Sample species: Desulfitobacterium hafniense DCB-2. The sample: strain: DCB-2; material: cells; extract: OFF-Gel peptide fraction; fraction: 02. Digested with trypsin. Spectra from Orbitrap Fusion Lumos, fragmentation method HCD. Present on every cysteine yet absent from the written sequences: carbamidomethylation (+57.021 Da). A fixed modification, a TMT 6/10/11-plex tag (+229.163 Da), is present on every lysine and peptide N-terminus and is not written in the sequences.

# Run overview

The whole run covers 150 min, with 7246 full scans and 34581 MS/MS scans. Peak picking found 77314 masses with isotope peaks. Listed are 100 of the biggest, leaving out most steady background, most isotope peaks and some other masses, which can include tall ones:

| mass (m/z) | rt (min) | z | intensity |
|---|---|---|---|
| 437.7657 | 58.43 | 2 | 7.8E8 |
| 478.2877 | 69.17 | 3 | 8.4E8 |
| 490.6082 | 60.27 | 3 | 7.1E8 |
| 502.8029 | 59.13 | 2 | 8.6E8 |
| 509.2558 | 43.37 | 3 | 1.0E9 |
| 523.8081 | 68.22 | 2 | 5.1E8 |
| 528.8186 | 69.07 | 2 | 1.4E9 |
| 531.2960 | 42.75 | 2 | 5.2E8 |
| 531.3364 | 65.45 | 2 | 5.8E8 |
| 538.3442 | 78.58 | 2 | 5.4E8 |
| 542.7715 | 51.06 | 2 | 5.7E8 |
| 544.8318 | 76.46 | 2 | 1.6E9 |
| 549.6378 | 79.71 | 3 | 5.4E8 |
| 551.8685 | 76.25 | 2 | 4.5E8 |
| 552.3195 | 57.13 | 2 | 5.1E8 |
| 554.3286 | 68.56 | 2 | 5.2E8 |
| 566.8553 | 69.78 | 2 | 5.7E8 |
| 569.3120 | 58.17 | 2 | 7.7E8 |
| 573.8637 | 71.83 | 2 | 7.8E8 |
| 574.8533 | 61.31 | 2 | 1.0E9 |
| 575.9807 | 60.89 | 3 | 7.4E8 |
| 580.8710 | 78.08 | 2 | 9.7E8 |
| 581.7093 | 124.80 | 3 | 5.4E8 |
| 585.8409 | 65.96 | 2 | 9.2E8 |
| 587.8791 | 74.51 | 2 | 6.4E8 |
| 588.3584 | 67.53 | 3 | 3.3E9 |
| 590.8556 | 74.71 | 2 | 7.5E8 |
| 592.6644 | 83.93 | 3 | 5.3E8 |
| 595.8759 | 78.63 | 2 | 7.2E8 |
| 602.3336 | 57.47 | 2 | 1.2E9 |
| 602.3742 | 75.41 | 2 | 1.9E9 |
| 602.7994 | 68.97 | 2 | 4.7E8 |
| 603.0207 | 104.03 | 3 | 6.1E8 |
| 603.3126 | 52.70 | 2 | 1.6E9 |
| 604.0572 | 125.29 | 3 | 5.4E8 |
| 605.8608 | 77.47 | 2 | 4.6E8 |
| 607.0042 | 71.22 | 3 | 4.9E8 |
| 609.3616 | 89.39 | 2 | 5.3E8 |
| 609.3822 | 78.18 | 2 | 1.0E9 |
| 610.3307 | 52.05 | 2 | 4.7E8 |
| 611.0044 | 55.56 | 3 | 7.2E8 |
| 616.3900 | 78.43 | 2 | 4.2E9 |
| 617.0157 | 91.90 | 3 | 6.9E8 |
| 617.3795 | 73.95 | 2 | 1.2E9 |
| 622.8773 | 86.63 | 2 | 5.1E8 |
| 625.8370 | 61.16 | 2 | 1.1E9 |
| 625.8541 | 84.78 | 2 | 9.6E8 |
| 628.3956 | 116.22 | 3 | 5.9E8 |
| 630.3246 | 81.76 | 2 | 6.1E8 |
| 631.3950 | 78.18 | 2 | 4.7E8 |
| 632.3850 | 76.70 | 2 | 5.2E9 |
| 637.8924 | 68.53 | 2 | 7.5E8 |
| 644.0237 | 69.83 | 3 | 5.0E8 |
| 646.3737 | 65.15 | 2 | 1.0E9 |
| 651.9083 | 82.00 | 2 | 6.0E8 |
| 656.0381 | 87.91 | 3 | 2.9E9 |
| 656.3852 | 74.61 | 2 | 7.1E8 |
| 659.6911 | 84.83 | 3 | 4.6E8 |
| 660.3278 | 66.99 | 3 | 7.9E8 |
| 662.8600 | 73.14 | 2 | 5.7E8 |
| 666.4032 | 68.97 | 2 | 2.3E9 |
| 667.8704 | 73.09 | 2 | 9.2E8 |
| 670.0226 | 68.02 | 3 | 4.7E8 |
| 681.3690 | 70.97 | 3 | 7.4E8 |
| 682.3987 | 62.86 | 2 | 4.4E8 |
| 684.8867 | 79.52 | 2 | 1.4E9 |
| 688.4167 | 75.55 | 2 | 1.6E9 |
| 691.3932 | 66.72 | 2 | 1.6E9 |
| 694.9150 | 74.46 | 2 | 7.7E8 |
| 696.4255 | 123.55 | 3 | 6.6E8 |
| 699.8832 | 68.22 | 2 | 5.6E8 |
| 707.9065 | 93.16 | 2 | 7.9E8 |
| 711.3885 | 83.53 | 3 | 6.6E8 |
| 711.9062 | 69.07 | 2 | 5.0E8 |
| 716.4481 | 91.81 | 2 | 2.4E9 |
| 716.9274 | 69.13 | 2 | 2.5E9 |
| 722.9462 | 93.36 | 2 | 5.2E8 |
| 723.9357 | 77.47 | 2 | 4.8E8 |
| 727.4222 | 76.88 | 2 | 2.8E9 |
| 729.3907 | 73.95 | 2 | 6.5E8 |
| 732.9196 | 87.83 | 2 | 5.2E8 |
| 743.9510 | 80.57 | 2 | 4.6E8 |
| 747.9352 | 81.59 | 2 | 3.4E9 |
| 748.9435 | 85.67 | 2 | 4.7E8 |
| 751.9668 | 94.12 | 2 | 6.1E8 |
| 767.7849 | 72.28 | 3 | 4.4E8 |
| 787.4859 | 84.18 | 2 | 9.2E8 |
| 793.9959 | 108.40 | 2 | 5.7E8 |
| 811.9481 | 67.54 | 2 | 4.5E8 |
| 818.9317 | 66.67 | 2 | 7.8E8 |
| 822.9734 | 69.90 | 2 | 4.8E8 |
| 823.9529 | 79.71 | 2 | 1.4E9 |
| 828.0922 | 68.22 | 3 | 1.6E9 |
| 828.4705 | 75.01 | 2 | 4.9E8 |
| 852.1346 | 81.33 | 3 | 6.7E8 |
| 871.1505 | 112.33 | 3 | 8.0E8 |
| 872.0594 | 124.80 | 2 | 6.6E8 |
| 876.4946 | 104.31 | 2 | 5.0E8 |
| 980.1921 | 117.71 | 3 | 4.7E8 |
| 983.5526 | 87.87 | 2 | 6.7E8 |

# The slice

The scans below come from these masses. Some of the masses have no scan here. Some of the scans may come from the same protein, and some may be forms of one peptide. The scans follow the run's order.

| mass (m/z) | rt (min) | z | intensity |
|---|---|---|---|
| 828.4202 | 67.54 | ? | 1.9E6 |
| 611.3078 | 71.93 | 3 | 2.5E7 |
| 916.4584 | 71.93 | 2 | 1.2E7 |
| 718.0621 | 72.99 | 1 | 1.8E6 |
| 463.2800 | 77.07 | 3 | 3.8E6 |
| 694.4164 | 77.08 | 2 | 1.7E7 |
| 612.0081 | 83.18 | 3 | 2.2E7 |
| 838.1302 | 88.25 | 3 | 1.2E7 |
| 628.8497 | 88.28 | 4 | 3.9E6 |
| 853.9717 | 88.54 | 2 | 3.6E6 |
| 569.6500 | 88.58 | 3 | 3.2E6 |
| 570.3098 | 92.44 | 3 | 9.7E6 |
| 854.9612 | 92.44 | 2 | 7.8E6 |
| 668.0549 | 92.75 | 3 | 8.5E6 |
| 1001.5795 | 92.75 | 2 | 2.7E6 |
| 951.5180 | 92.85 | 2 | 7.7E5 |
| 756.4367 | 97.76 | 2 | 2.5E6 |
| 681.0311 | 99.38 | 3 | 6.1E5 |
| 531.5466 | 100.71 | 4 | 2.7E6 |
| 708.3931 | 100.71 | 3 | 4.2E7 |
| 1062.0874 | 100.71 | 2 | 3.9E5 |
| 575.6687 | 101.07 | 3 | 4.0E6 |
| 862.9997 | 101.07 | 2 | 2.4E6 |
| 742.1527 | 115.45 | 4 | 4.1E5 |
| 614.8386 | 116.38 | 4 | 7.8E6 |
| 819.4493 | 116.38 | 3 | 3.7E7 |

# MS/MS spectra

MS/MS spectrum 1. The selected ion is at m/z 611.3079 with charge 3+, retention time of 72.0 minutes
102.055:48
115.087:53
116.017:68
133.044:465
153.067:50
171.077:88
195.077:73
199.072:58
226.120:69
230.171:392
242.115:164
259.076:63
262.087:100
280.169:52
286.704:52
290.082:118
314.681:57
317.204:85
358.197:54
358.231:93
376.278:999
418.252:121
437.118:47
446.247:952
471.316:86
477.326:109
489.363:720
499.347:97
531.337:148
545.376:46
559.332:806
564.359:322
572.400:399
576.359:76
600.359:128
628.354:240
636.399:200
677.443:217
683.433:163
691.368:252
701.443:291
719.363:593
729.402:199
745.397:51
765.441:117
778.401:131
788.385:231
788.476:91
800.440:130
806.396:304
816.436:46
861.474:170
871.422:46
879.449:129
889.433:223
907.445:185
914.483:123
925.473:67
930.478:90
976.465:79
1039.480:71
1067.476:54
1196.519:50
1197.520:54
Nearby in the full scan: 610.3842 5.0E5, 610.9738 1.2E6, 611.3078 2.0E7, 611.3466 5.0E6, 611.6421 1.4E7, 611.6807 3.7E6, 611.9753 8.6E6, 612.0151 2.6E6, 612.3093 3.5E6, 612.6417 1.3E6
Sequence: SELCSTCEM[Oxidation]LK
Certainty: confident, 99%
Source protein: Transcriptional regulator, MerR family (Dhaf_4233, B8FUH0)
What each peak is: immonium E 102.055; immonium C(cam) 133.044; cleaved tag 230.171; int(TC) 262.087; int(CE) 290.082; b1 317.204; y1 376.278; a2 418.252; int(CEM[Oxidation]) 437.118; b2 446.247; y2 489.363; a3 531.337; b3 559.332; y3-64 572.400; y3 636.399; a4 691.368; y4-64 701.443; b4 719.363; y4 765.441; a5 778.401; b5-18 788.385; b5 806.396; y5-64 861.474; a6 879.449; b6-18 889.433; b6 907.445; y5 925.473; a7 1039.480; b7 1067.476; b8 1196.519; b8 M+1 1197.520

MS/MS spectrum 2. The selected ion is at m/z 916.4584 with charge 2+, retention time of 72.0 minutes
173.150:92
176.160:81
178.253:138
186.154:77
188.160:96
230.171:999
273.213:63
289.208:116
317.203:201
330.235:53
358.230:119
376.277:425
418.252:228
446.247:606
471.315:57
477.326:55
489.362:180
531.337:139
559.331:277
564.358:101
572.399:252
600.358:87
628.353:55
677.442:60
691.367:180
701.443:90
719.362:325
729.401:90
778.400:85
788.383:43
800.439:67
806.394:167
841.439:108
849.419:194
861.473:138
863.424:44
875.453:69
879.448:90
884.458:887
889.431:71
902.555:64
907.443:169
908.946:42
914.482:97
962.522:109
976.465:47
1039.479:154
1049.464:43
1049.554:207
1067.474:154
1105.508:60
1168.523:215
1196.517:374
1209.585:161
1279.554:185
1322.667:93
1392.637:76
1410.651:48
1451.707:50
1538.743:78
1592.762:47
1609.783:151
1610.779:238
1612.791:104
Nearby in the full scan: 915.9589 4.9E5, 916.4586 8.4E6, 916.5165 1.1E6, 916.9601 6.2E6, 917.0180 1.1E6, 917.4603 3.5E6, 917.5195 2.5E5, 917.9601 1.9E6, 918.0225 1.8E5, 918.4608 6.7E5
The same neutral mass as scan 1, at another charge and at about the same time. Shared peaks include that scan's b3, b4, b5, b6, b7, b8, y1 and y2.
Sequence: SELCSTCEM[Oxidation]LK
Certainty: confident, 99%
Source protein: Transcriptional regulator, MerR family (Dhaf_4233, B8FUH0)
What each peak is: cleaved tag 230.171; a1 289.208; b1 317.203; y1 376.277; a2 418.252; b2 446.247; y2 489.362; a3 531.337; b3 559.331; y3-64 572.399; a4 691.367; y4-64 701.443; b4 719.362; a5 778.400; b5-18 788.383; b5 806.394; y5-64 861.473; a6 879.448; prec-64^2 884.458; b6-18 889.431; b6 907.443; y6-64 962.522; a7 1039.479; b7-18 1049.464; y7-64 1049.554; b7 1067.474; a8 1168.523; b8 1196.517; y8-64 1209.585; b9-64 1279.554; y9-64 1322.667; b10-64 1392.637; y10-64 1451.707

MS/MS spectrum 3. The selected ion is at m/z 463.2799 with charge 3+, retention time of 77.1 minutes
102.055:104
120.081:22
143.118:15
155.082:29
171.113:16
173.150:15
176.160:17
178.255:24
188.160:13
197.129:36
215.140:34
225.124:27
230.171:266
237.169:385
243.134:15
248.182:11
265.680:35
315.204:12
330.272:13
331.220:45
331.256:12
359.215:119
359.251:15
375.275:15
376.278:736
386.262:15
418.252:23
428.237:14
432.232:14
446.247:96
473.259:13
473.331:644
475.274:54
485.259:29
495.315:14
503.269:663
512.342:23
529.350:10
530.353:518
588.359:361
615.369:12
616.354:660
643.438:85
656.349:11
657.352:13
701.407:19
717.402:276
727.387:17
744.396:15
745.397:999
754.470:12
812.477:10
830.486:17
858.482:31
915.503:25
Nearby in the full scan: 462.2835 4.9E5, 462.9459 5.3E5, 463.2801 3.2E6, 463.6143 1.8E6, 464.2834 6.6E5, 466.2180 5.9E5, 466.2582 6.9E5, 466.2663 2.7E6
Sequence: ESGLELGPK
Certainty: confident, 99%
Source protein: FAD-dependent pyridine nucleotide-disulphide oxidoreductase (Dhaf_1505, B8FP32)
What each peak is: immonium E 102.055; int(GL-28) 143.118; int(GP) 155.082; int(GL) 171.113; int(LE-28) 215.140; int(LE-18) 225.124; cleaved tag 230.171; y2^2 237.169; int(LE) 243.134; y3^2 265.680; a1 331.220; b1 359.215; y1-17 359.251; y1 376.278; a2 418.252; b2-18 428.237; b2 446.247; y2 473.331; a3 475.274; b3-18 485.259; b3 503.269; y3-18 512.342; y3 530.353; a4 588.359; b4 616.354; y4 643.438; a5 717.402; b5-18 727.387; b5 745.397; y5-18 754.470; a6 830.486; b6 858.482; b7 915.503

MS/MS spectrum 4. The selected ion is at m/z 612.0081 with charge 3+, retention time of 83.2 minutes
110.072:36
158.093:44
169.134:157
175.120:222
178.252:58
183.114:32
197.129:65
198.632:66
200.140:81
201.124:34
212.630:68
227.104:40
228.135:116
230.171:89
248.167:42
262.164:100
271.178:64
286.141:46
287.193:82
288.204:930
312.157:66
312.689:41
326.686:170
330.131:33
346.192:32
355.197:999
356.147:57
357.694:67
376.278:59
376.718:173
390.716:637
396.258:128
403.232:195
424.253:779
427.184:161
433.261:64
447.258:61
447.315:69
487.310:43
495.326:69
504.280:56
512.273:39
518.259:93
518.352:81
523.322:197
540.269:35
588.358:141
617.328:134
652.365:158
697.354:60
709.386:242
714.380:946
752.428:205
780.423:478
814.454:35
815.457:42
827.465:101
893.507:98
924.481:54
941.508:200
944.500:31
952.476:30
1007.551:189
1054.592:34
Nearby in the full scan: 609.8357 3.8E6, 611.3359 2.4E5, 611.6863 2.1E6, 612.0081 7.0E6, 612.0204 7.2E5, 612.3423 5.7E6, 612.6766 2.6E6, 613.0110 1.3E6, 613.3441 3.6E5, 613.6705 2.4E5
Sequence: GHVEGAINIPVDDLR
Certainty: confident, 99%
Source protein: FAD-dependent pyridine nucleotide-disulphide oxidoreductase (Dhaf_1505, B8FP32)
What each peak is: immonium H 110.072; y1-17 158.093; int(PV-28) 169.134; y1 175.120; int(PV) 197.129; int(IN-28) 200.140; b2^2 212.630; int(IN) 228.135; cleaved tag 230.171; b3^2 262.164; y2-17 271.178; int(VEG) 286.141; b1 287.193; y2 288.204; int(PVD) 312.157; b4^2 326.686; int(VDD) 330.131; b5-18^2 346.192; b5^2 355.197; y6^2 357.694; b6^2 390.716; a2 396.258; y3 403.232; b2 424.253; int(PVDD) 427.184; b7^2 447.258; a3 495.326; b8^2 504.280; y4 518.259; b3 523.322; int(PVDDL) 540.269; y5 617.328; b4 652.365; y6-17 697.354; b5 709.386; y6 714.380; a6 752.428; b6 780.423; y7 827.465; b7 893.507; y8-17 924.481; y8 941.508; b8 1007.551; y9 1054.592

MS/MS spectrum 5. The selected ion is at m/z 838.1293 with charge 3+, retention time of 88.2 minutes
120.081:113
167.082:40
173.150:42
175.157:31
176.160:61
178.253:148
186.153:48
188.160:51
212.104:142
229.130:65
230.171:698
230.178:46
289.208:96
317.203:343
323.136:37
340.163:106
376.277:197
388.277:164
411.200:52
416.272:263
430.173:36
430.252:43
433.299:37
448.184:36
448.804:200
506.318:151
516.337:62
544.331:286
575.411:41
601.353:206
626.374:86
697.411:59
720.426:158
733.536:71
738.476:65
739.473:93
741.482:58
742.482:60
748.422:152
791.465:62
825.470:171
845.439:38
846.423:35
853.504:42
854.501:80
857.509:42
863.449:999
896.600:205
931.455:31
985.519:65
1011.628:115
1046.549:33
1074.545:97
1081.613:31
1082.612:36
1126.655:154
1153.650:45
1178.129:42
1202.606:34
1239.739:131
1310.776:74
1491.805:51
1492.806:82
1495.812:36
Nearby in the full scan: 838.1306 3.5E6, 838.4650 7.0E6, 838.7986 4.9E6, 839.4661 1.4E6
Sequence: SVQGFDPNQALDDYKK
Certainty: confident, 99%
Source protein: FAD-dependent pyridine nucleotide-disulphide oxidoreductase (Dhaf_1505, B8FP32)
What each peak is: immonium F 120.081; int(PN) 212.104; cleaved tag 230.171; a1 289.208; b1 317.203; int(PNQ) 340.163; y1 376.277; a2 388.277; int(PNQA) 411.200; b2 416.272; int(QGFD) 448.184; y3^2 448.804; y4^2 506.318; a3 516.337; b3 544.331; b4 601.353; a5 720.426; y2 733.536; b5 748.422; y10^2 825.470; b6-18 845.439; b6-17 846.423; b6 863.449; y3 896.600; y4 1011.628; a8 1046.549; b8 1074.545; y5 1126.655; b9 1202.606; y6 1239.739; y7 1310.776

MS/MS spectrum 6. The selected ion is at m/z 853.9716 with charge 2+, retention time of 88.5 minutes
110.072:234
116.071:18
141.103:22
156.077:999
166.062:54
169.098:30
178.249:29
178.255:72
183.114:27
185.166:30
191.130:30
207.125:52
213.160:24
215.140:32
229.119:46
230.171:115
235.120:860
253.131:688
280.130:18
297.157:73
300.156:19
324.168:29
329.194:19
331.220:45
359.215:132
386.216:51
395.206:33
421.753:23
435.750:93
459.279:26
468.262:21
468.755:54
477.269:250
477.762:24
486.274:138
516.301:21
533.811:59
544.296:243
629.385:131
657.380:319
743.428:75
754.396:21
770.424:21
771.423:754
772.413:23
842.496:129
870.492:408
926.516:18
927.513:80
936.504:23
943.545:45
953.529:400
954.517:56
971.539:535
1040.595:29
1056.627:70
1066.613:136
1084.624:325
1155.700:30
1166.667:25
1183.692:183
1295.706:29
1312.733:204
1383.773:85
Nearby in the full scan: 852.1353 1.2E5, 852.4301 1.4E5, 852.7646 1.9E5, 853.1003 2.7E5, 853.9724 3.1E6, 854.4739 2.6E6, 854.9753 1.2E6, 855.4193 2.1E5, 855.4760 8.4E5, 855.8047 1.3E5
Sequence: EQGLNVTLVEAAPH
Certainty: confident, 99%
Source protein: FAD-dependent pyridine nucleotide-disulphide oxidoreductase (Dhaf_1505, B8FP32)
What each peak is: immonium H 110.072; int(AP-28) 141.103; y1 156.077; int(AP) 169.098; int(LV-28) 185.166; int(LV) 213.160; int(TL) 215.140; int(VE) 229.119; cleaved tag 230.171; y2-18 235.120; y2 253.131; int(VEA) 300.156; y3 324.168; a1 331.220; b1 359.215; y4 395.206; a2 459.279; a3 516.301; b3 544.296; a4 629.385; b4 657.380; a5 743.428; b5-17 754.396; b5 771.423; a6 842.496; b6 870.492; a7 943.545; b7-18 953.529; b7-17 954.517; b7 971.539; a8 1056.627; b8-18 1066.613; b8 1084.624; a9 1155.700; b9-17 1166.667; b9 1183.692; b10-17 1295.706; b10 1312.733; b11 1383.773

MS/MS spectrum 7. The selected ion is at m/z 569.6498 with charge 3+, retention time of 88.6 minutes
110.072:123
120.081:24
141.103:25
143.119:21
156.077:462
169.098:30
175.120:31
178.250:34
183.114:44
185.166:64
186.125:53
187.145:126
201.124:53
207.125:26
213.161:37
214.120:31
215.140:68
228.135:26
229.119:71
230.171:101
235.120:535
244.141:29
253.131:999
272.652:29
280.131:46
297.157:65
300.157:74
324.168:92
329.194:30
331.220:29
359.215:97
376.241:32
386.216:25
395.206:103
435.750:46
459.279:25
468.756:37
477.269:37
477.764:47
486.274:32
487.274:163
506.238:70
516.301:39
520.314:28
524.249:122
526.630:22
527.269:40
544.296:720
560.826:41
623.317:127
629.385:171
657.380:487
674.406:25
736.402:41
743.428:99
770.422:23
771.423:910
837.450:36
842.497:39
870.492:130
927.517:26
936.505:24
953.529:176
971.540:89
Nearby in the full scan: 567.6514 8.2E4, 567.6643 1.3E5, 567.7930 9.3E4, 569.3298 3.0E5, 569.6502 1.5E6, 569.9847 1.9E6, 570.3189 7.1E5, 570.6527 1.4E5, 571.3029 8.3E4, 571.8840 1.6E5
The same neutral mass as scan 6, at another charge and at about the same time. Recurring here: scan 6's b4, b5, b6, b7, y1, y2, y3 and y4.
Sequence: EQGLNVTLVEAAPH
Certainty: confident, 99%
Source protein: FAD-dependent pyridine nucleotide-disulphide oxidoreductase (Dhaf_1505, B8FP32)
What each peak is: immonium H 110.072; int(AP-28) 141.103; y1 156.077; int(AP) 169.098; int(VT-18) 183.114; int(LV-28) 185.166; int(NV-28) 186.125; int(TL-28) 187.145; int(VT) 201.124; int(LV) 213.161; int(NV) 214.120; int(TL) 215.140; int(LN) 228.135; int(VE) 229.119; cleaved tag 230.171; y2-18 235.120; y2 253.131; int(VEA) 300.157; y3 324.168; a1 331.220; b1 359.215; y4 395.206; a2 459.279; b2 487.274; y5-18 506.238; a3 516.301; y5 524.249; b3-17 527.269; b3 544.296; y6 623.317; a4 629.385; b4 657.380; y7 736.402; a5 743.428; b5 771.423; y8 837.450; a6 842.497; b6 870.492; b7-18 953.529; b7 971.540

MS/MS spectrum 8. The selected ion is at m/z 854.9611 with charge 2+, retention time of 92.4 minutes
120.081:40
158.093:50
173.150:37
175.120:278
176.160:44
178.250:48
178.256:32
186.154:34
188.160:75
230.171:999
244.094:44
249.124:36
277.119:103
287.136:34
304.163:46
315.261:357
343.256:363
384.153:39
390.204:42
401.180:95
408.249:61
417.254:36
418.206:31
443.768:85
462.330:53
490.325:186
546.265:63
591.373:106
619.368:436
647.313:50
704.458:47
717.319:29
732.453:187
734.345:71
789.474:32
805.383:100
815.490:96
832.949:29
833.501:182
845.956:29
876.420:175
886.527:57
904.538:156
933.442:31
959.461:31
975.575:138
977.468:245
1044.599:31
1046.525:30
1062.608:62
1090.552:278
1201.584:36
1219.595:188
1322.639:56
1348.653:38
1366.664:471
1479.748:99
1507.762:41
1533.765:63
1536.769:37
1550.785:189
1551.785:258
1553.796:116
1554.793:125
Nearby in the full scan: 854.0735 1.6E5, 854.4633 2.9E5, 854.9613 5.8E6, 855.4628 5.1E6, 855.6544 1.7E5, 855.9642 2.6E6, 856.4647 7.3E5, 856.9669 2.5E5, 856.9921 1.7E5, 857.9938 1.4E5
Sequence: IFELTAASTGANER
Certainty: confident, 99%
Source protein: FAD-dependent pyridine nucleotide-disulphide oxidoreductase (Dhaf_1505, B8FP32)
What each peak is: immonium F 120.081; y1-17 158.093; y1 175.120; cleaved tag 230.171; int(NE) 244.094; int(FE-28) 249.124; int(FE) 277.119; y2-17 287.136; y2 304.163; a1 315.261; b1 343.256; int(FEL) 390.204; y3-17 401.180; y3 418.206; a2 462.330; b2 490.325; y5 546.265; a3 591.373; b3 619.368; y6 647.313; a4 704.458; y7-17 717.319; b4 732.453; y7 734.345; y8 805.383; b5-18 815.490; b5 833.501; prec-18^2 845.956; y9 876.420; b6-18 886.527; b6 904.538; y10-18 959.461; b7 975.575; y10 977.468; b8-18 1044.599; b8 1062.608; y11 1090.552; y12-18 1201.584; y12 1219.595; y13-18 1348.653; y13 1366.664

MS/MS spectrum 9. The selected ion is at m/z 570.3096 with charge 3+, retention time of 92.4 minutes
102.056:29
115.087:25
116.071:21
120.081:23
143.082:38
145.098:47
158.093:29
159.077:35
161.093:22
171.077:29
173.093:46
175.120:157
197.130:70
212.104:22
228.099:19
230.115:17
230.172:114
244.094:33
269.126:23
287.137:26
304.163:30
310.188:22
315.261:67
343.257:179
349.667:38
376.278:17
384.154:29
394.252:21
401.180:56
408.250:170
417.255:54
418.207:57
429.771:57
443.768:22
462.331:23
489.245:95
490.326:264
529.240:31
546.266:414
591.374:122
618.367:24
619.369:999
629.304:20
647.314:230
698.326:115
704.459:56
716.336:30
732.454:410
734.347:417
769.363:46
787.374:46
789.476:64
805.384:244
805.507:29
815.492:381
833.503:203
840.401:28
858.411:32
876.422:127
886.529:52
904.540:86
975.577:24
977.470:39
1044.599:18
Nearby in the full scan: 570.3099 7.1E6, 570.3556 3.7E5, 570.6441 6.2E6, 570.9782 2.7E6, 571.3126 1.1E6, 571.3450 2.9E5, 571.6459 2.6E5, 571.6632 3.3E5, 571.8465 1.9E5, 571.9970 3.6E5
Same neutral mass as scan 8, at another charge and at about the same time. Recurring here: scan 8's y2, y3, y5, y6, y7, y8, y9 and y10.
Sequence: IFELTAASTGANER
Certainty: confident, 99%
Source protein: FAD-dependent pyridine nucleotide-disulphide oxidoreductase (Dhaf_1505, B8FP32)
What each peak is: immonium E 102.056; int(AA-28) 115.087; immonium F 120.081; int(AA) 143.082; int(TA-28) 145.098; y1-17 158.093; int(AS) 159.077; int(TA) 173.093; y1 175.120; int(AAS-18) 212.104; int(AAS) 230.115; cleaved tag 230.172; int(NE) 244.094; y2-17 287.137; y2 304.163; a1 315.261; b1 343.257; y3-17 401.180; y3 418.207; a2 462.331; y4 489.245; b2 490.326; y5-17 529.240; y5 546.266; a3 591.374; b3 619.369; y6-18 629.304; y6 647.314; a4 704.459; y7-18 716.336; b4 732.454; y7 734.347; y8-18 787.374; y8 805.384; a5 805.507; b5-18 815.492; b5 833.503; y9-18 858.411; y9 876.422; b6-18 886.529; b6 904.540; b7 975.577; y10 977.470; b8-18 1044.599

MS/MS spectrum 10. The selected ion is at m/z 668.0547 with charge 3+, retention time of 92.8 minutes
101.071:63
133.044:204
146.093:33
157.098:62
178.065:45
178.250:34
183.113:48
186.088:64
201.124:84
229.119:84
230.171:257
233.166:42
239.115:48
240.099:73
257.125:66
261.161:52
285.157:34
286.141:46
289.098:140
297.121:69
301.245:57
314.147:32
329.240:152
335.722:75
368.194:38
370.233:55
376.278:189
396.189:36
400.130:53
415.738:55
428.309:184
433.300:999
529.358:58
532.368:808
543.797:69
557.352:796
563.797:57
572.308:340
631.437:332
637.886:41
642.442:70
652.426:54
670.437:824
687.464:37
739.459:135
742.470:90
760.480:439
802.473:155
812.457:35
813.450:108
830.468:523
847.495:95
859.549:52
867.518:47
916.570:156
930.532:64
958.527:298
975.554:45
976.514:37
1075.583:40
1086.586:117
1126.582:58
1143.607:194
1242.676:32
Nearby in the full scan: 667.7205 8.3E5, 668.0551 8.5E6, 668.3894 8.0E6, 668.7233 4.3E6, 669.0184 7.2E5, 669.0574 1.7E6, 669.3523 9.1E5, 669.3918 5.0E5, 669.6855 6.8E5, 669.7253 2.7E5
Sequence: VVELCQQGVEVVGK
Certainty: confident, 99%
Source protein: Cobalamin B12-binding domain protein (Dhaf_2929, B8FYM9)
What each peak is: immonium Q 101.071; immonium C(cam) 133.044; int(GV) 157.098; int(QG) 186.088; int(VE-28) 201.124; int(VE) 229.119; cleaved tag 230.171; int(QQ) 257.125; int(QGV) 285.157; int(GVE) 286.141; int(CQ) 289.098; a1 301.245; int(QQG) 314.147; b1 329.240; y1 376.278; b2 428.309; y2 433.300; a3 529.358; y3 532.368; b3 557.352; y4 631.437; a4 642.442; b4-18 652.426; b4 670.437; y5-18 742.470; y5 760.480; a5 802.473; b5-18 812.457; b5 830.468; y6 859.549; y7 916.570; a6 930.532; b6 958.527; b7 1086.586; b8-17 1126.582; b8 1143.607; b9 1242.676

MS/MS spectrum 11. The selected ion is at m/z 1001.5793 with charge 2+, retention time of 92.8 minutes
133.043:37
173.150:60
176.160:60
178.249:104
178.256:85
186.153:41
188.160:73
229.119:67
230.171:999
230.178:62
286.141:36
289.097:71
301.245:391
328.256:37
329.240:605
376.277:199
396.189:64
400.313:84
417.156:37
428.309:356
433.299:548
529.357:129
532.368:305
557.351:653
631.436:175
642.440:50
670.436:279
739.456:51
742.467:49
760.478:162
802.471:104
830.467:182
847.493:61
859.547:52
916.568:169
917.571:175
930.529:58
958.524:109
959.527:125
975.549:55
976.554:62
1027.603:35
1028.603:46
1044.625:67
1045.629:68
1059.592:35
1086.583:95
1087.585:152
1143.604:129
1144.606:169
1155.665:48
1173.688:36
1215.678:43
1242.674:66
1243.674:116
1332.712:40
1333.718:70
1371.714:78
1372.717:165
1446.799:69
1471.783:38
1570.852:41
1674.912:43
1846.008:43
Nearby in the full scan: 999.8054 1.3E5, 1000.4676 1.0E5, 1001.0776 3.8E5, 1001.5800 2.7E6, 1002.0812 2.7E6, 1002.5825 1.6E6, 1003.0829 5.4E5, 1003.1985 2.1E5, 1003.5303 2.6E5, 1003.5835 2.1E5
Same neutral mass as scan 10, in a different charge state and at about the same time. Shared peaks include scan 10's b9, y1, y2, y3, y4, y5, y6 and y7.
Sequence: VVELCQQGVEVVGK
Certainty: confident, 99%
Source protein: Cobalamin B12-binding domain protein (Dhaf_2929, B8FYM9)
What each peak is: immonium C(cam) 133.043; int(VE) 229.119; cleaved tag 230.171; int(GVE) 286.141; int(CQ) 289.097; a1 301.245; b1 329.240; y1 376.277; a2 400.313; int(CQQ) 417.156; b2 428.309; y2 433.299; a3 529.357; y3 532.368; b3 557.351; y4 631.436; a4 642.440; b4 670.436; y5-18 742.467; y5 760.478; a5 802.471; b5 830.467; y6 859.547; y7 916.568; y7 M+1 917.571; a6 930.529; b6 958.524; b6 M+1 959.527; y8-17 1027.603; y8-17 M+1 1028.603; y8 1044.625; y8 M+1 1045.629; b7 1086.583; b8 1143.604; b8 M+1 1144.606; y9-17 1155.665; b9 1242.674; y10 1332.712; b10 1371.714

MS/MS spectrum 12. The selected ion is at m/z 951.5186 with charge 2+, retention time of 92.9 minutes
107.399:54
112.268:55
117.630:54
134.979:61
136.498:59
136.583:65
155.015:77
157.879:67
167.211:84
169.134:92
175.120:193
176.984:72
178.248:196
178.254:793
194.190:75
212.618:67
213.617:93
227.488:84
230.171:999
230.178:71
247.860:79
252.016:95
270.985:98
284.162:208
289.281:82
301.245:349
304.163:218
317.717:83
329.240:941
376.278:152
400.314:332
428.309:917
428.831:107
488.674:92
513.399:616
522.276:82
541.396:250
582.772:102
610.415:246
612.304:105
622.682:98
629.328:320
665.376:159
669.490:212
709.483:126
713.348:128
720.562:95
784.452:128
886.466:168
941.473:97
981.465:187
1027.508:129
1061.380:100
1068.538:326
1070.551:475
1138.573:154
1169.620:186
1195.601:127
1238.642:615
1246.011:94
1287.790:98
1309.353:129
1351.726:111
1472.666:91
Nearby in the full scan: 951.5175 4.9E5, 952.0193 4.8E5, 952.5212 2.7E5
Sequence: unknown

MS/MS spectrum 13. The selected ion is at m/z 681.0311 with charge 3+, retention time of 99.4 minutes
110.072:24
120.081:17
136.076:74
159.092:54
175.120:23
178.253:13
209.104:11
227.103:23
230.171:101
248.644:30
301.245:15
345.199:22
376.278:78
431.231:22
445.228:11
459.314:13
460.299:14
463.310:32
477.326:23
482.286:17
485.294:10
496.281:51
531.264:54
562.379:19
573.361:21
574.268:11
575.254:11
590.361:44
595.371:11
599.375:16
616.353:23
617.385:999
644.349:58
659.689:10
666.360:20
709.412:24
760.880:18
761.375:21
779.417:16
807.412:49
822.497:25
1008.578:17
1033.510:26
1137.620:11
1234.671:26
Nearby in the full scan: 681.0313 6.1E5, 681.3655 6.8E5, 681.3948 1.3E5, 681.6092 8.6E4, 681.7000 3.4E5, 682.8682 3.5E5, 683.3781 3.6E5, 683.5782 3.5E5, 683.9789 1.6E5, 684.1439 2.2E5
Sequence: N[Deamidated]GEIYPEWLNIHAVR
Certainty: confident, 99%
Source protein: Putative PAS/PAC sensor protein (Dhaf_4433, B8FVN6)
What each peak is: immonium H 110.072; immonium Y 136.076; immonium W 159.092; y1 175.120; cleaved tag 230.171; b1 345.199; y4 482.286; y8-17^2 496.281; b3 531.264; y5 595.371; a4 616.353; b4 644.349; y6 709.412; a5 779.417; b5 807.412; y7 822.497; y8 1008.578; b7 1033.510; y9 1137.620; y10 1234.671

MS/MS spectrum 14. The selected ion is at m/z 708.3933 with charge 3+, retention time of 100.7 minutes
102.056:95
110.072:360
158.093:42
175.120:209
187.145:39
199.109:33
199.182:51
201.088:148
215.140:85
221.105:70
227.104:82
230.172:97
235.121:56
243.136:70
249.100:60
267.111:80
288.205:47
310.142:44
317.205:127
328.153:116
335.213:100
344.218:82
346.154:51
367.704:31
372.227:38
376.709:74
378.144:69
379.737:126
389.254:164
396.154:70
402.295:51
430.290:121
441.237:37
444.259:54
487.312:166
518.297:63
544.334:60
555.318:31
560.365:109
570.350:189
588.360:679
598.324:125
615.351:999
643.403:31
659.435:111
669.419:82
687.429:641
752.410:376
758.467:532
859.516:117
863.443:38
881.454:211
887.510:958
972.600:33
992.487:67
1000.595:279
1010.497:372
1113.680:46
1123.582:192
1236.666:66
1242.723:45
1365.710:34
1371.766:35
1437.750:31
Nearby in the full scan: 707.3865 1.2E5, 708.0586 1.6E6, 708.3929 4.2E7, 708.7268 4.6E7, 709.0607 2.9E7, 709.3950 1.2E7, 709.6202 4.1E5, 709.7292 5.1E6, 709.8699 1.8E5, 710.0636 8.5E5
Sequence: SIGTVAELIEEHPETLR
Certainty: confident, 99%
Source protein: Transcriptional regulator, MerR family (Dhaf_4233, B8FUH0)
What each peak is: immonium E 102.056; immonium H 110.072; y1-17 158.093; y1 175.120; int(TL-28) 187.145; int(PE-28) 199.109; int(AE) 201.088; int(TL) 215.140; int(PE) 227.104; cleaved tag 230.172; int(HP) 235.121; int(EL) 243.136; int(EH-18) 249.100; int(EH) 267.111; y2 288.205; int(PET-18) 310.142; b1 317.205; int(PET) 328.153; y6-18^2 367.704; y3-17 372.227; y6^2 376.709; int(EEH-18) 378.144; y3 389.254; int(EEH) 396.154; a2 402.295; b2 430.290; int(PETL) 441.237; b3 487.312; y4 518.297; a4 560.365; b4-18 570.350; b4 588.360; y5-17 598.324; y5 615.351; a5 659.435; b5-18 669.419; b5 687.429; y6 752.410; b6 758.467; a7 859.516; y7-18 863.443; y7 881.454; b7 887.510; a8 972.600; y8-18 992.487; b8 1000.595; y8 1010.497; b9 1113.680; y9 1123.582; y10 1236.666; b10 1242.723; y11 1365.710; b11 1371.766

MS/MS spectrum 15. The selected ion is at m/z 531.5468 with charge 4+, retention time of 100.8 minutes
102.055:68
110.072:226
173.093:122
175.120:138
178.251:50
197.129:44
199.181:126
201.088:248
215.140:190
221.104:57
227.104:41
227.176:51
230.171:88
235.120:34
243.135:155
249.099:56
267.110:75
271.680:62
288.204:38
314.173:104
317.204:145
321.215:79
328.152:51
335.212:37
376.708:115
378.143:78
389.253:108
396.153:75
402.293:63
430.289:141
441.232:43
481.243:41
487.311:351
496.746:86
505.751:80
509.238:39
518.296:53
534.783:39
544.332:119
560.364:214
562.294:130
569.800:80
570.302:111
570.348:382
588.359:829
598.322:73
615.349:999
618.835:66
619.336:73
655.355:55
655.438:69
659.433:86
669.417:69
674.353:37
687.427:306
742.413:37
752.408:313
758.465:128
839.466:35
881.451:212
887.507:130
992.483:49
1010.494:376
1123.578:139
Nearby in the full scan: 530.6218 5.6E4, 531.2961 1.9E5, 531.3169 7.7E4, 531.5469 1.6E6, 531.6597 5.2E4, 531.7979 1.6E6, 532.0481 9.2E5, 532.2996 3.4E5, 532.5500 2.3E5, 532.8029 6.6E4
The same neutral mass as scan 14, at another charge and at about the same time. Recurring here: scan 14's y3, y4, y5, y6, y6^2, y7, y8 and y9.
Sequence: SIGTVAELIEEHPETLR
Certainty: confident, 99%
Source protein: Transcriptional regulator, MerR family (Dhaf_4233, B8FUH0)
What each peak is: immonium E 102.055; immonium H 110.072; int(AE-28) 173.093; y1 175.120; int(TL-18) 197.129; int(LI-28) 199.181; int(AE) 201.088; int(TL) 215.140; int(PE) 227.104; int(LI) 227.176; cleaved tag 230.171; int(HP) 235.120; int(EL) 243.135; int(EH-18) 249.099; int(EH) 267.110; y2 288.204; int(AEL) 314.173; b1 317.204; int(PET) 328.152; y6^2 376.708; int(EEH-18) 378.143; y3 389.253; int(EEH) 396.153; a2 402.293; b2 430.289; y7^2 441.232; b3 487.311; y8-18^2 496.746; y8^2 505.751; int(IEEH) 509.238; y4 518.296; a4 560.364; y9^2 562.294; b4-18 570.348; b4 588.359; y5-17 598.322; y5 615.349; y10^2 618.835; y10^2 M+1 619.336; a5 659.433; b5-18 669.417; y11-18^2 674.353; b5 687.427; y6 752.408; b6 758.465; y7 881.451; b7 887.507; y8-18 992.483; y8 1010.494; y9 1123.578

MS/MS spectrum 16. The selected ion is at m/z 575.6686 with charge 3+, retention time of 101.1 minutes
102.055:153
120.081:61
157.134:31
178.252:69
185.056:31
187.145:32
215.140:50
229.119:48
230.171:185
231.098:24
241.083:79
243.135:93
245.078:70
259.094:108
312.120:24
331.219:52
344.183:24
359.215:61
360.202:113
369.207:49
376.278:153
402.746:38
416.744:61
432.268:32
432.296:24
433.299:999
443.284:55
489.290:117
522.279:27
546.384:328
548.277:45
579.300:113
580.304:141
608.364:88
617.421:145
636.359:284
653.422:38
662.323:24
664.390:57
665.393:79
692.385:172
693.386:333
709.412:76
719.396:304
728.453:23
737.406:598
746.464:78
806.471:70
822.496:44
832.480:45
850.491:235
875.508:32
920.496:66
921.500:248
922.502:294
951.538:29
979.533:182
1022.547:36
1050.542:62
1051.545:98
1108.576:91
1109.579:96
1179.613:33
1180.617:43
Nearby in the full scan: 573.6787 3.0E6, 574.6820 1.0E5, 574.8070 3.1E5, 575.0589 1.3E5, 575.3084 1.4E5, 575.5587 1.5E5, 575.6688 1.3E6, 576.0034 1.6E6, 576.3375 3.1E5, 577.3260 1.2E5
Sequence: TTGFTLEEALGK
Certainty: confident, 99%
Source protein: Putative PAS/PAC sensor protein (Dhaf_4433, B8FVN6)
What each peak is: immonium E 102.055; immonium F 120.081; int(TL-28) 187.145; int(TL) 215.140; cleaved tag 230.171; int(EE-28) 231.098; int(EE-18) 241.083; int(LE) 243.135; int(EE) 259.094; b1 331.219; int(TLE) 344.183; y1 376.278; b2 432.268; y2 433.299; b3 489.290; y3 546.384; a4 608.364; y4 617.421; b4 636.359; a5 709.412; b5-18 719.396; y5-18 728.453; b5 737.406; y5 746.464; a6 822.496; b6-18 832.480; b6 850.491; y6 875.508; a7 951.538; b7 979.533; b8 1108.576; b8 M+1 1109.579; b9 1179.613; b9 M+1 1180.617

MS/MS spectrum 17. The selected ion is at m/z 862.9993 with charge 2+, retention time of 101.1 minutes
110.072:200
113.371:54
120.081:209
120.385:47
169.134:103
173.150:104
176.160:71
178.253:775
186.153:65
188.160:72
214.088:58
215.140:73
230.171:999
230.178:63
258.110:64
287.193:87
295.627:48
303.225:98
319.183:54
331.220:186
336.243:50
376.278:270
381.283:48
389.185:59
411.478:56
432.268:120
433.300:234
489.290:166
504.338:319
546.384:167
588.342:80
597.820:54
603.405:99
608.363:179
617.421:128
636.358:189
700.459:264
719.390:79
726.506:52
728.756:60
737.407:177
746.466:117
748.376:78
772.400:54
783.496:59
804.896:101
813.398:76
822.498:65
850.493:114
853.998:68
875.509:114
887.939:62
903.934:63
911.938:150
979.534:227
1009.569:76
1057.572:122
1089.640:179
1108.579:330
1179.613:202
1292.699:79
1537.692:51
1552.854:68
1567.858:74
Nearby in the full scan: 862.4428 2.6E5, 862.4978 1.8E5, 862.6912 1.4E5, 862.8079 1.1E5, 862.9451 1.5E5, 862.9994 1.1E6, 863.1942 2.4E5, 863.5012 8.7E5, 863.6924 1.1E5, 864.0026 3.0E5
The same neutral mass as scan 16, at another charge and at about the same time. The peaks in common include scan 16's b8, b9, y1, y2, y3, y4, y5 and y6.
Sequence: TTGFTLEEALGK
Certainty: confident, 99%
Source protein: Putative PAS/PAC sensor protein (Dhaf_4433, B8FVN6)
What each peak is: immonium F 120.081; cleaved tag 230.171; a1 303.225; b1 331.220; y1 376.278; b2 432.268; y2 433.300; b3 489.290; y3 546.384; a4 608.363; y4 617.421; b4 636.358; b5-18 719.390; b5 737.407; y5 746.466; a6 822.498; b6 850.493; prec-18^2 853.998; y6 875.509; b7 979.534; y8 1089.640; b8 1108.579; b9 1179.613; b10 1292.699

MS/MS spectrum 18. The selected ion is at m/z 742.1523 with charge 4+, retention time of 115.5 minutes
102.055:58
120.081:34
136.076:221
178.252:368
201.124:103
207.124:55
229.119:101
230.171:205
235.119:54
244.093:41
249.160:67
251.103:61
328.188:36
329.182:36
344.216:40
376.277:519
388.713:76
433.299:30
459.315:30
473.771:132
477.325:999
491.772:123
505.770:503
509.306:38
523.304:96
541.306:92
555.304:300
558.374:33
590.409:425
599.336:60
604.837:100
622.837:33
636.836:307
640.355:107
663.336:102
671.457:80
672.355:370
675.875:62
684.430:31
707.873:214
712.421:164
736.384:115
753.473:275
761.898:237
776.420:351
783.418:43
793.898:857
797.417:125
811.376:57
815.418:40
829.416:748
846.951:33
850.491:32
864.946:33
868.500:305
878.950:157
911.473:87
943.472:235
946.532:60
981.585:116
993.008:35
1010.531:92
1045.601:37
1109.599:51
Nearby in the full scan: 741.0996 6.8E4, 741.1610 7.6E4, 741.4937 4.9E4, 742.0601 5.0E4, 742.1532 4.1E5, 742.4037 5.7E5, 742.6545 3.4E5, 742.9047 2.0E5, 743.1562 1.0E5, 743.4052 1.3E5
Sequence: M[Oxidation]ATNLPHVYAAGDAVEVLDYITK
Certainty: confident, 99%
Source protein: FAD-dependent pyridine nucleotide-disulphide oxidoreductase (Dhaf_1505, B8FP32)
What each peak is: immonium E 102.055; immonium Y 136.076; int(VE-28) 201.124; int(PH-28) 207.124; int(VE) 229.119; cleaved tag 230.171; int(PH) 235.119; int(AGD) 244.093; int(VEV) 328.188; int(TNL) 329.182; y1 376.277; y2-18 459.315; y2 477.325; b7^2 505.770; b8^2 555.304; y3 590.409; b4-64 599.336; b9^2 636.836; b4 663.336; b10^2 672.355; b11^2 707.873; b5-64 712.421; b12^2 736.384; y4 753.473; b5 776.420; b13^2 793.898; b14^2 829.416; y5-18 850.491; y5 868.500; b15^2 878.950; b16^2 943.472; b7-64 946.532; y6 981.585; b17^2 993.008; b7 1010.531; b8-64 1045.601; b8 1109.599

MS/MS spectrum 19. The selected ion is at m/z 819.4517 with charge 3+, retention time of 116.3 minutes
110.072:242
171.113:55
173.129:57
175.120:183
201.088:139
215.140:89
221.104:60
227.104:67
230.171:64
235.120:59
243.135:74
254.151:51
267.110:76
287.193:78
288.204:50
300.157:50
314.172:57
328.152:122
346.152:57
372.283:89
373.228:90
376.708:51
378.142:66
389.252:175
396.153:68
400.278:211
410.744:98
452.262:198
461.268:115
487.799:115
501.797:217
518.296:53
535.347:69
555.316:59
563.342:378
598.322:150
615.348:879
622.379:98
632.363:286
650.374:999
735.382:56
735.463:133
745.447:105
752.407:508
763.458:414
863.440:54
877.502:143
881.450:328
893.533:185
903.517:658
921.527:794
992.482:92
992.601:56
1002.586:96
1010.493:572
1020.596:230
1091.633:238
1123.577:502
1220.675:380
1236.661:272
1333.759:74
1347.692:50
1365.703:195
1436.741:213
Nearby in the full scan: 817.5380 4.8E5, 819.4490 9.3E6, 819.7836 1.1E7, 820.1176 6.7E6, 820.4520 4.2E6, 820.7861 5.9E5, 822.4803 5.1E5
Against scan 15, this peptide measures about 333.18 Da heavier. Recurring here: scan 15's y3, y4, y5, y6, y6^2, y7, y8 and y9. Moved by the same mass: that scan's b1 to 650.374 (b4 here), b2 to 763.458 (b5 here), b4 to 921.527 (b7 here), b5 to 1020.596 (b8 here), b6 to 1091.633 (b9 here).
Sequence: GLYSIGTVAELIEEHPETLR
Certainty: confident, 99%
Source protein: Transcriptional regulator, MerR family (Dhaf_4233, B8FUH0)
What each peak is: immonium H 110.072; int(IG) 171.113; y1 175.120; int(AE) 201.088; int(TL) 215.140; int(PE) 227.104; cleaved tag 230.171; int(HP) 235.120; int(EL) 243.135; int(EH) 267.110; b1 287.193; y2 288.204; int(VAE) 300.157; int(AEL) 314.172; int(PET) 328.152; a2 372.283; y6^2 376.708; int(EEH-18) 378.142; y3 389.252; int(EEH) 396.153; b2 400.278; y4 518.296; a3 535.347; b3 563.342; y5-17 598.322; y5 615.348; a4 622.379; b4-18 632.363; b4 650.374; y6-17 735.382; a5 735.463; b5-18 745.447; y6 752.407; b5 763.458; y7-18 863.440; y7 881.450; a7 893.533; b7-18 903.517; b7 921.527; y8-18 992.482; a8 992.601; b8-18 1002.586; y8 1010.493; b8 1020.596; b9 1091.633; y9 1123.577; b10 1220.675; y10 1236.661; b11 1333.759; y11-18 1347.692; y11 1365.703; y12 1436.741

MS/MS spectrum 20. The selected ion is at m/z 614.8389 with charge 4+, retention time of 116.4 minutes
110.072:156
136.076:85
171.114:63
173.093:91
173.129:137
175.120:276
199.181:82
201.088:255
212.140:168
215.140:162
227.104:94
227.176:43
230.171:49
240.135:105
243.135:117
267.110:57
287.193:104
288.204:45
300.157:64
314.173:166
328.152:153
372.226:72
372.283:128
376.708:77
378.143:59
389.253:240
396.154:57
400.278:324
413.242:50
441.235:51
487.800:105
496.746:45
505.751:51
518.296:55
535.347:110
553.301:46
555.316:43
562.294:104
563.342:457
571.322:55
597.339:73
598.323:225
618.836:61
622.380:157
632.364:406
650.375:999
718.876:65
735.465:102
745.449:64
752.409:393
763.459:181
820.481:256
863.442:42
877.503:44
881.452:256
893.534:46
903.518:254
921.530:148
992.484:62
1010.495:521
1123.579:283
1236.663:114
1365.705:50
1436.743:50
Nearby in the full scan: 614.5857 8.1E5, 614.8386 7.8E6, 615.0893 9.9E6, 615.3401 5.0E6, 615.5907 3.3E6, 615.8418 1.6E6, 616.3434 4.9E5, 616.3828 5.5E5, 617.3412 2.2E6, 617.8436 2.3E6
The same neutral mass as scan 19, at another charge and at about the same time. The peaks in common include scan 19's y6, y6^2, y7, y8, y9, y10, y11 and y12.
Sequence: GLYSIGTVAELIEEHPETLR
Certainty: confident, 99%
Source protein: Transcriptional regulator, MerR family (Dhaf_4233, B8FUH0)
What each peak is: immonium H 110.072; immonium Y 136.076; int(IG) 171.114; int(AE-28) 173.093; y1 175.120; int(LI-28) 199.181; int(AE) 201.088; int(TL) 215.140; int(PE) 227.104; int(LI) 227.176; cleaved tag 230.171; int(EL) 243.135; int(EH) 267.110; b1 287.193; y2 288.204; int(VAE) 300.157; int(AEL) 314.173; int(PET) 328.152; y3-17 372.226; a2 372.283; y6^2 376.708; int(EEH-18) 378.143; y3 389.253; int(EEH) 396.154; b2 400.278; int(VAEL) 413.242; y7^2 441.235; y8-18^2 496.746; y8^2 505.751; y4 518.296; a3 535.347; y9^2 562.294; b3 563.342; y5-18 597.339; y5-17 598.323; y10^2 618.836; a4 622.380; b4-18 632.364; b4 650.375; y12^2 718.876; a5 735.465; b5-18 745.449; y6 752.409; b5 763.459; b6 820.481; y7-18 863.442; y7 881.452; a7 893.534; b7-18 903.518; b7 921.530; y8-18 992.484; y8 1010.495; y9 1123.579; y10 1236.663; y11 1365.705; y12 1436.743

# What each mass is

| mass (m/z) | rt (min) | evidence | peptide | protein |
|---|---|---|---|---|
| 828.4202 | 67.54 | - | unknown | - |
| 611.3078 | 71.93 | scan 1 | SELCSTCEM[Oxidation]LK | Transcriptional regulator, MerR family (B8FUH0) |
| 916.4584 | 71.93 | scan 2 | SELCSTCEM[Oxidation]LK | Transcriptional regulator, MerR family (B8FUH0) |
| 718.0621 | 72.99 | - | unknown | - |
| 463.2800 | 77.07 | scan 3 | ESGLELGPK | FAD-dependent pyridine nucleotide-disulphide oxidoreductase (B8FP32) |
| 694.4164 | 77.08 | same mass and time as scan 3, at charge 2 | ESGLELGPK | FAD-dependent pyridine nucleotide-disulphide oxidoreductase (B8FP32) |
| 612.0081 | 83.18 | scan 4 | GHVEGAINIPVDDLR | FAD-dependent pyridine nucleotide-disulphide oxidoreductase (B8FP32) |
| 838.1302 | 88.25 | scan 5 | SVQGFDPNQALDDYKK | FAD-dependent pyridine nucleotide-disulphide oxidoreductase (B8FP32) |
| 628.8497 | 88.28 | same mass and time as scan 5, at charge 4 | SVQGFDPNQALDDYKK | FAD-dependent pyridine nucleotide-disulphide oxidoreductase (B8FP32) |
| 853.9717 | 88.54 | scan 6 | EQGLNVTLVEAAPH | FAD-dependent pyridine nucleotide-disulphide oxidoreductase (B8FP32) |
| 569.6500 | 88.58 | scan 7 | EQGLNVTLVEAAPH | FAD-dependent pyridine nucleotide-disulphide oxidoreductase (B8FP32) |
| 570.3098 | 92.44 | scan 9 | IFELTAASTGANER | FAD-dependent pyridine nucleotide-disulphide oxidoreductase (B8FP32) |
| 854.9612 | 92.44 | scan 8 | IFELTAASTGANER | FAD-dependent pyridine nucleotide-disulphide oxidoreductase (B8FP32) |
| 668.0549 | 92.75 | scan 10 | VVELCQQGVEVVGK | Cobalamin B12-binding domain protein (B8FYM9) |
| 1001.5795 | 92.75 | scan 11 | VVELCQQGVEVVGK | Cobalamin B12-binding domain protein (B8FYM9) |
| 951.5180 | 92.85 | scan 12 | unknown | - |
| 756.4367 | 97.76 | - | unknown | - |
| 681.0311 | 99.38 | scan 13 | N[Deamidated]GEIYPEWLNIHAVR | Putative PAS/PAC sensor protein (B8FVN6) |
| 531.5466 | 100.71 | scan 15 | SIGTVAELIEEHPETLR | Transcriptional regulator, MerR family (B8FUH0) |
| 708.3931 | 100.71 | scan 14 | SIGTVAELIEEHPETLR | Transcriptional regulator, MerR family (B8FUH0) |
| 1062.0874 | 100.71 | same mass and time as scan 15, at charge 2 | SIGTVAELIEEHPETLR | Transcriptional regulator, MerR family (B8FUH0) |
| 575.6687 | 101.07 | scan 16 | TTGFTLEEALGK | Putative PAS/PAC sensor protein (B8FVN6) |
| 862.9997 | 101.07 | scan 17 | TTGFTLEEALGK | Putative PAS/PAC sensor protein (B8FVN6) |
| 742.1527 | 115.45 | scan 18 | M[Oxidation]ATNLPHVYAAGDAVEVLDYITK | FAD-dependent pyridine nucleotide-disulphide oxidoreductase (B8FP32) |
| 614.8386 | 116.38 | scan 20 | GLYSIGTVAELIEEHPETLR | Transcriptional regulator, MerR family (B8FUH0) |
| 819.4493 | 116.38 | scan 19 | GLYSIGTVAELIEEHPETLR | Transcriptional regulator, MerR family (B8FUH0) |

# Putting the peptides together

- Scans 1, 2, 14, 15, 19 and 20: 3 peptides of Transcriptional regulator, MerR family (Dhaf_4233, B8FUH0). These scans cover residues 7-26 and 118-128 of its 137 residues.
- Scans 3, 4, 5, 6, 7, 8, 9 and 18: 6 peptides of FAD-dependent pyridine nucleotide-disulphide oxidoreductase (Dhaf_1505, B8FP32). These scans cover residues 172-185, 255-263, 272-294, 334-347, 481-495 and 542-557 of its 581 residues.
- Scans 13, 16 and 17: 2 peptides of Putative PAS/PAC sensor protein (Dhaf_4433, B8FVN6). These scans cover residues 59-70 and 108-122 of its 370 residues.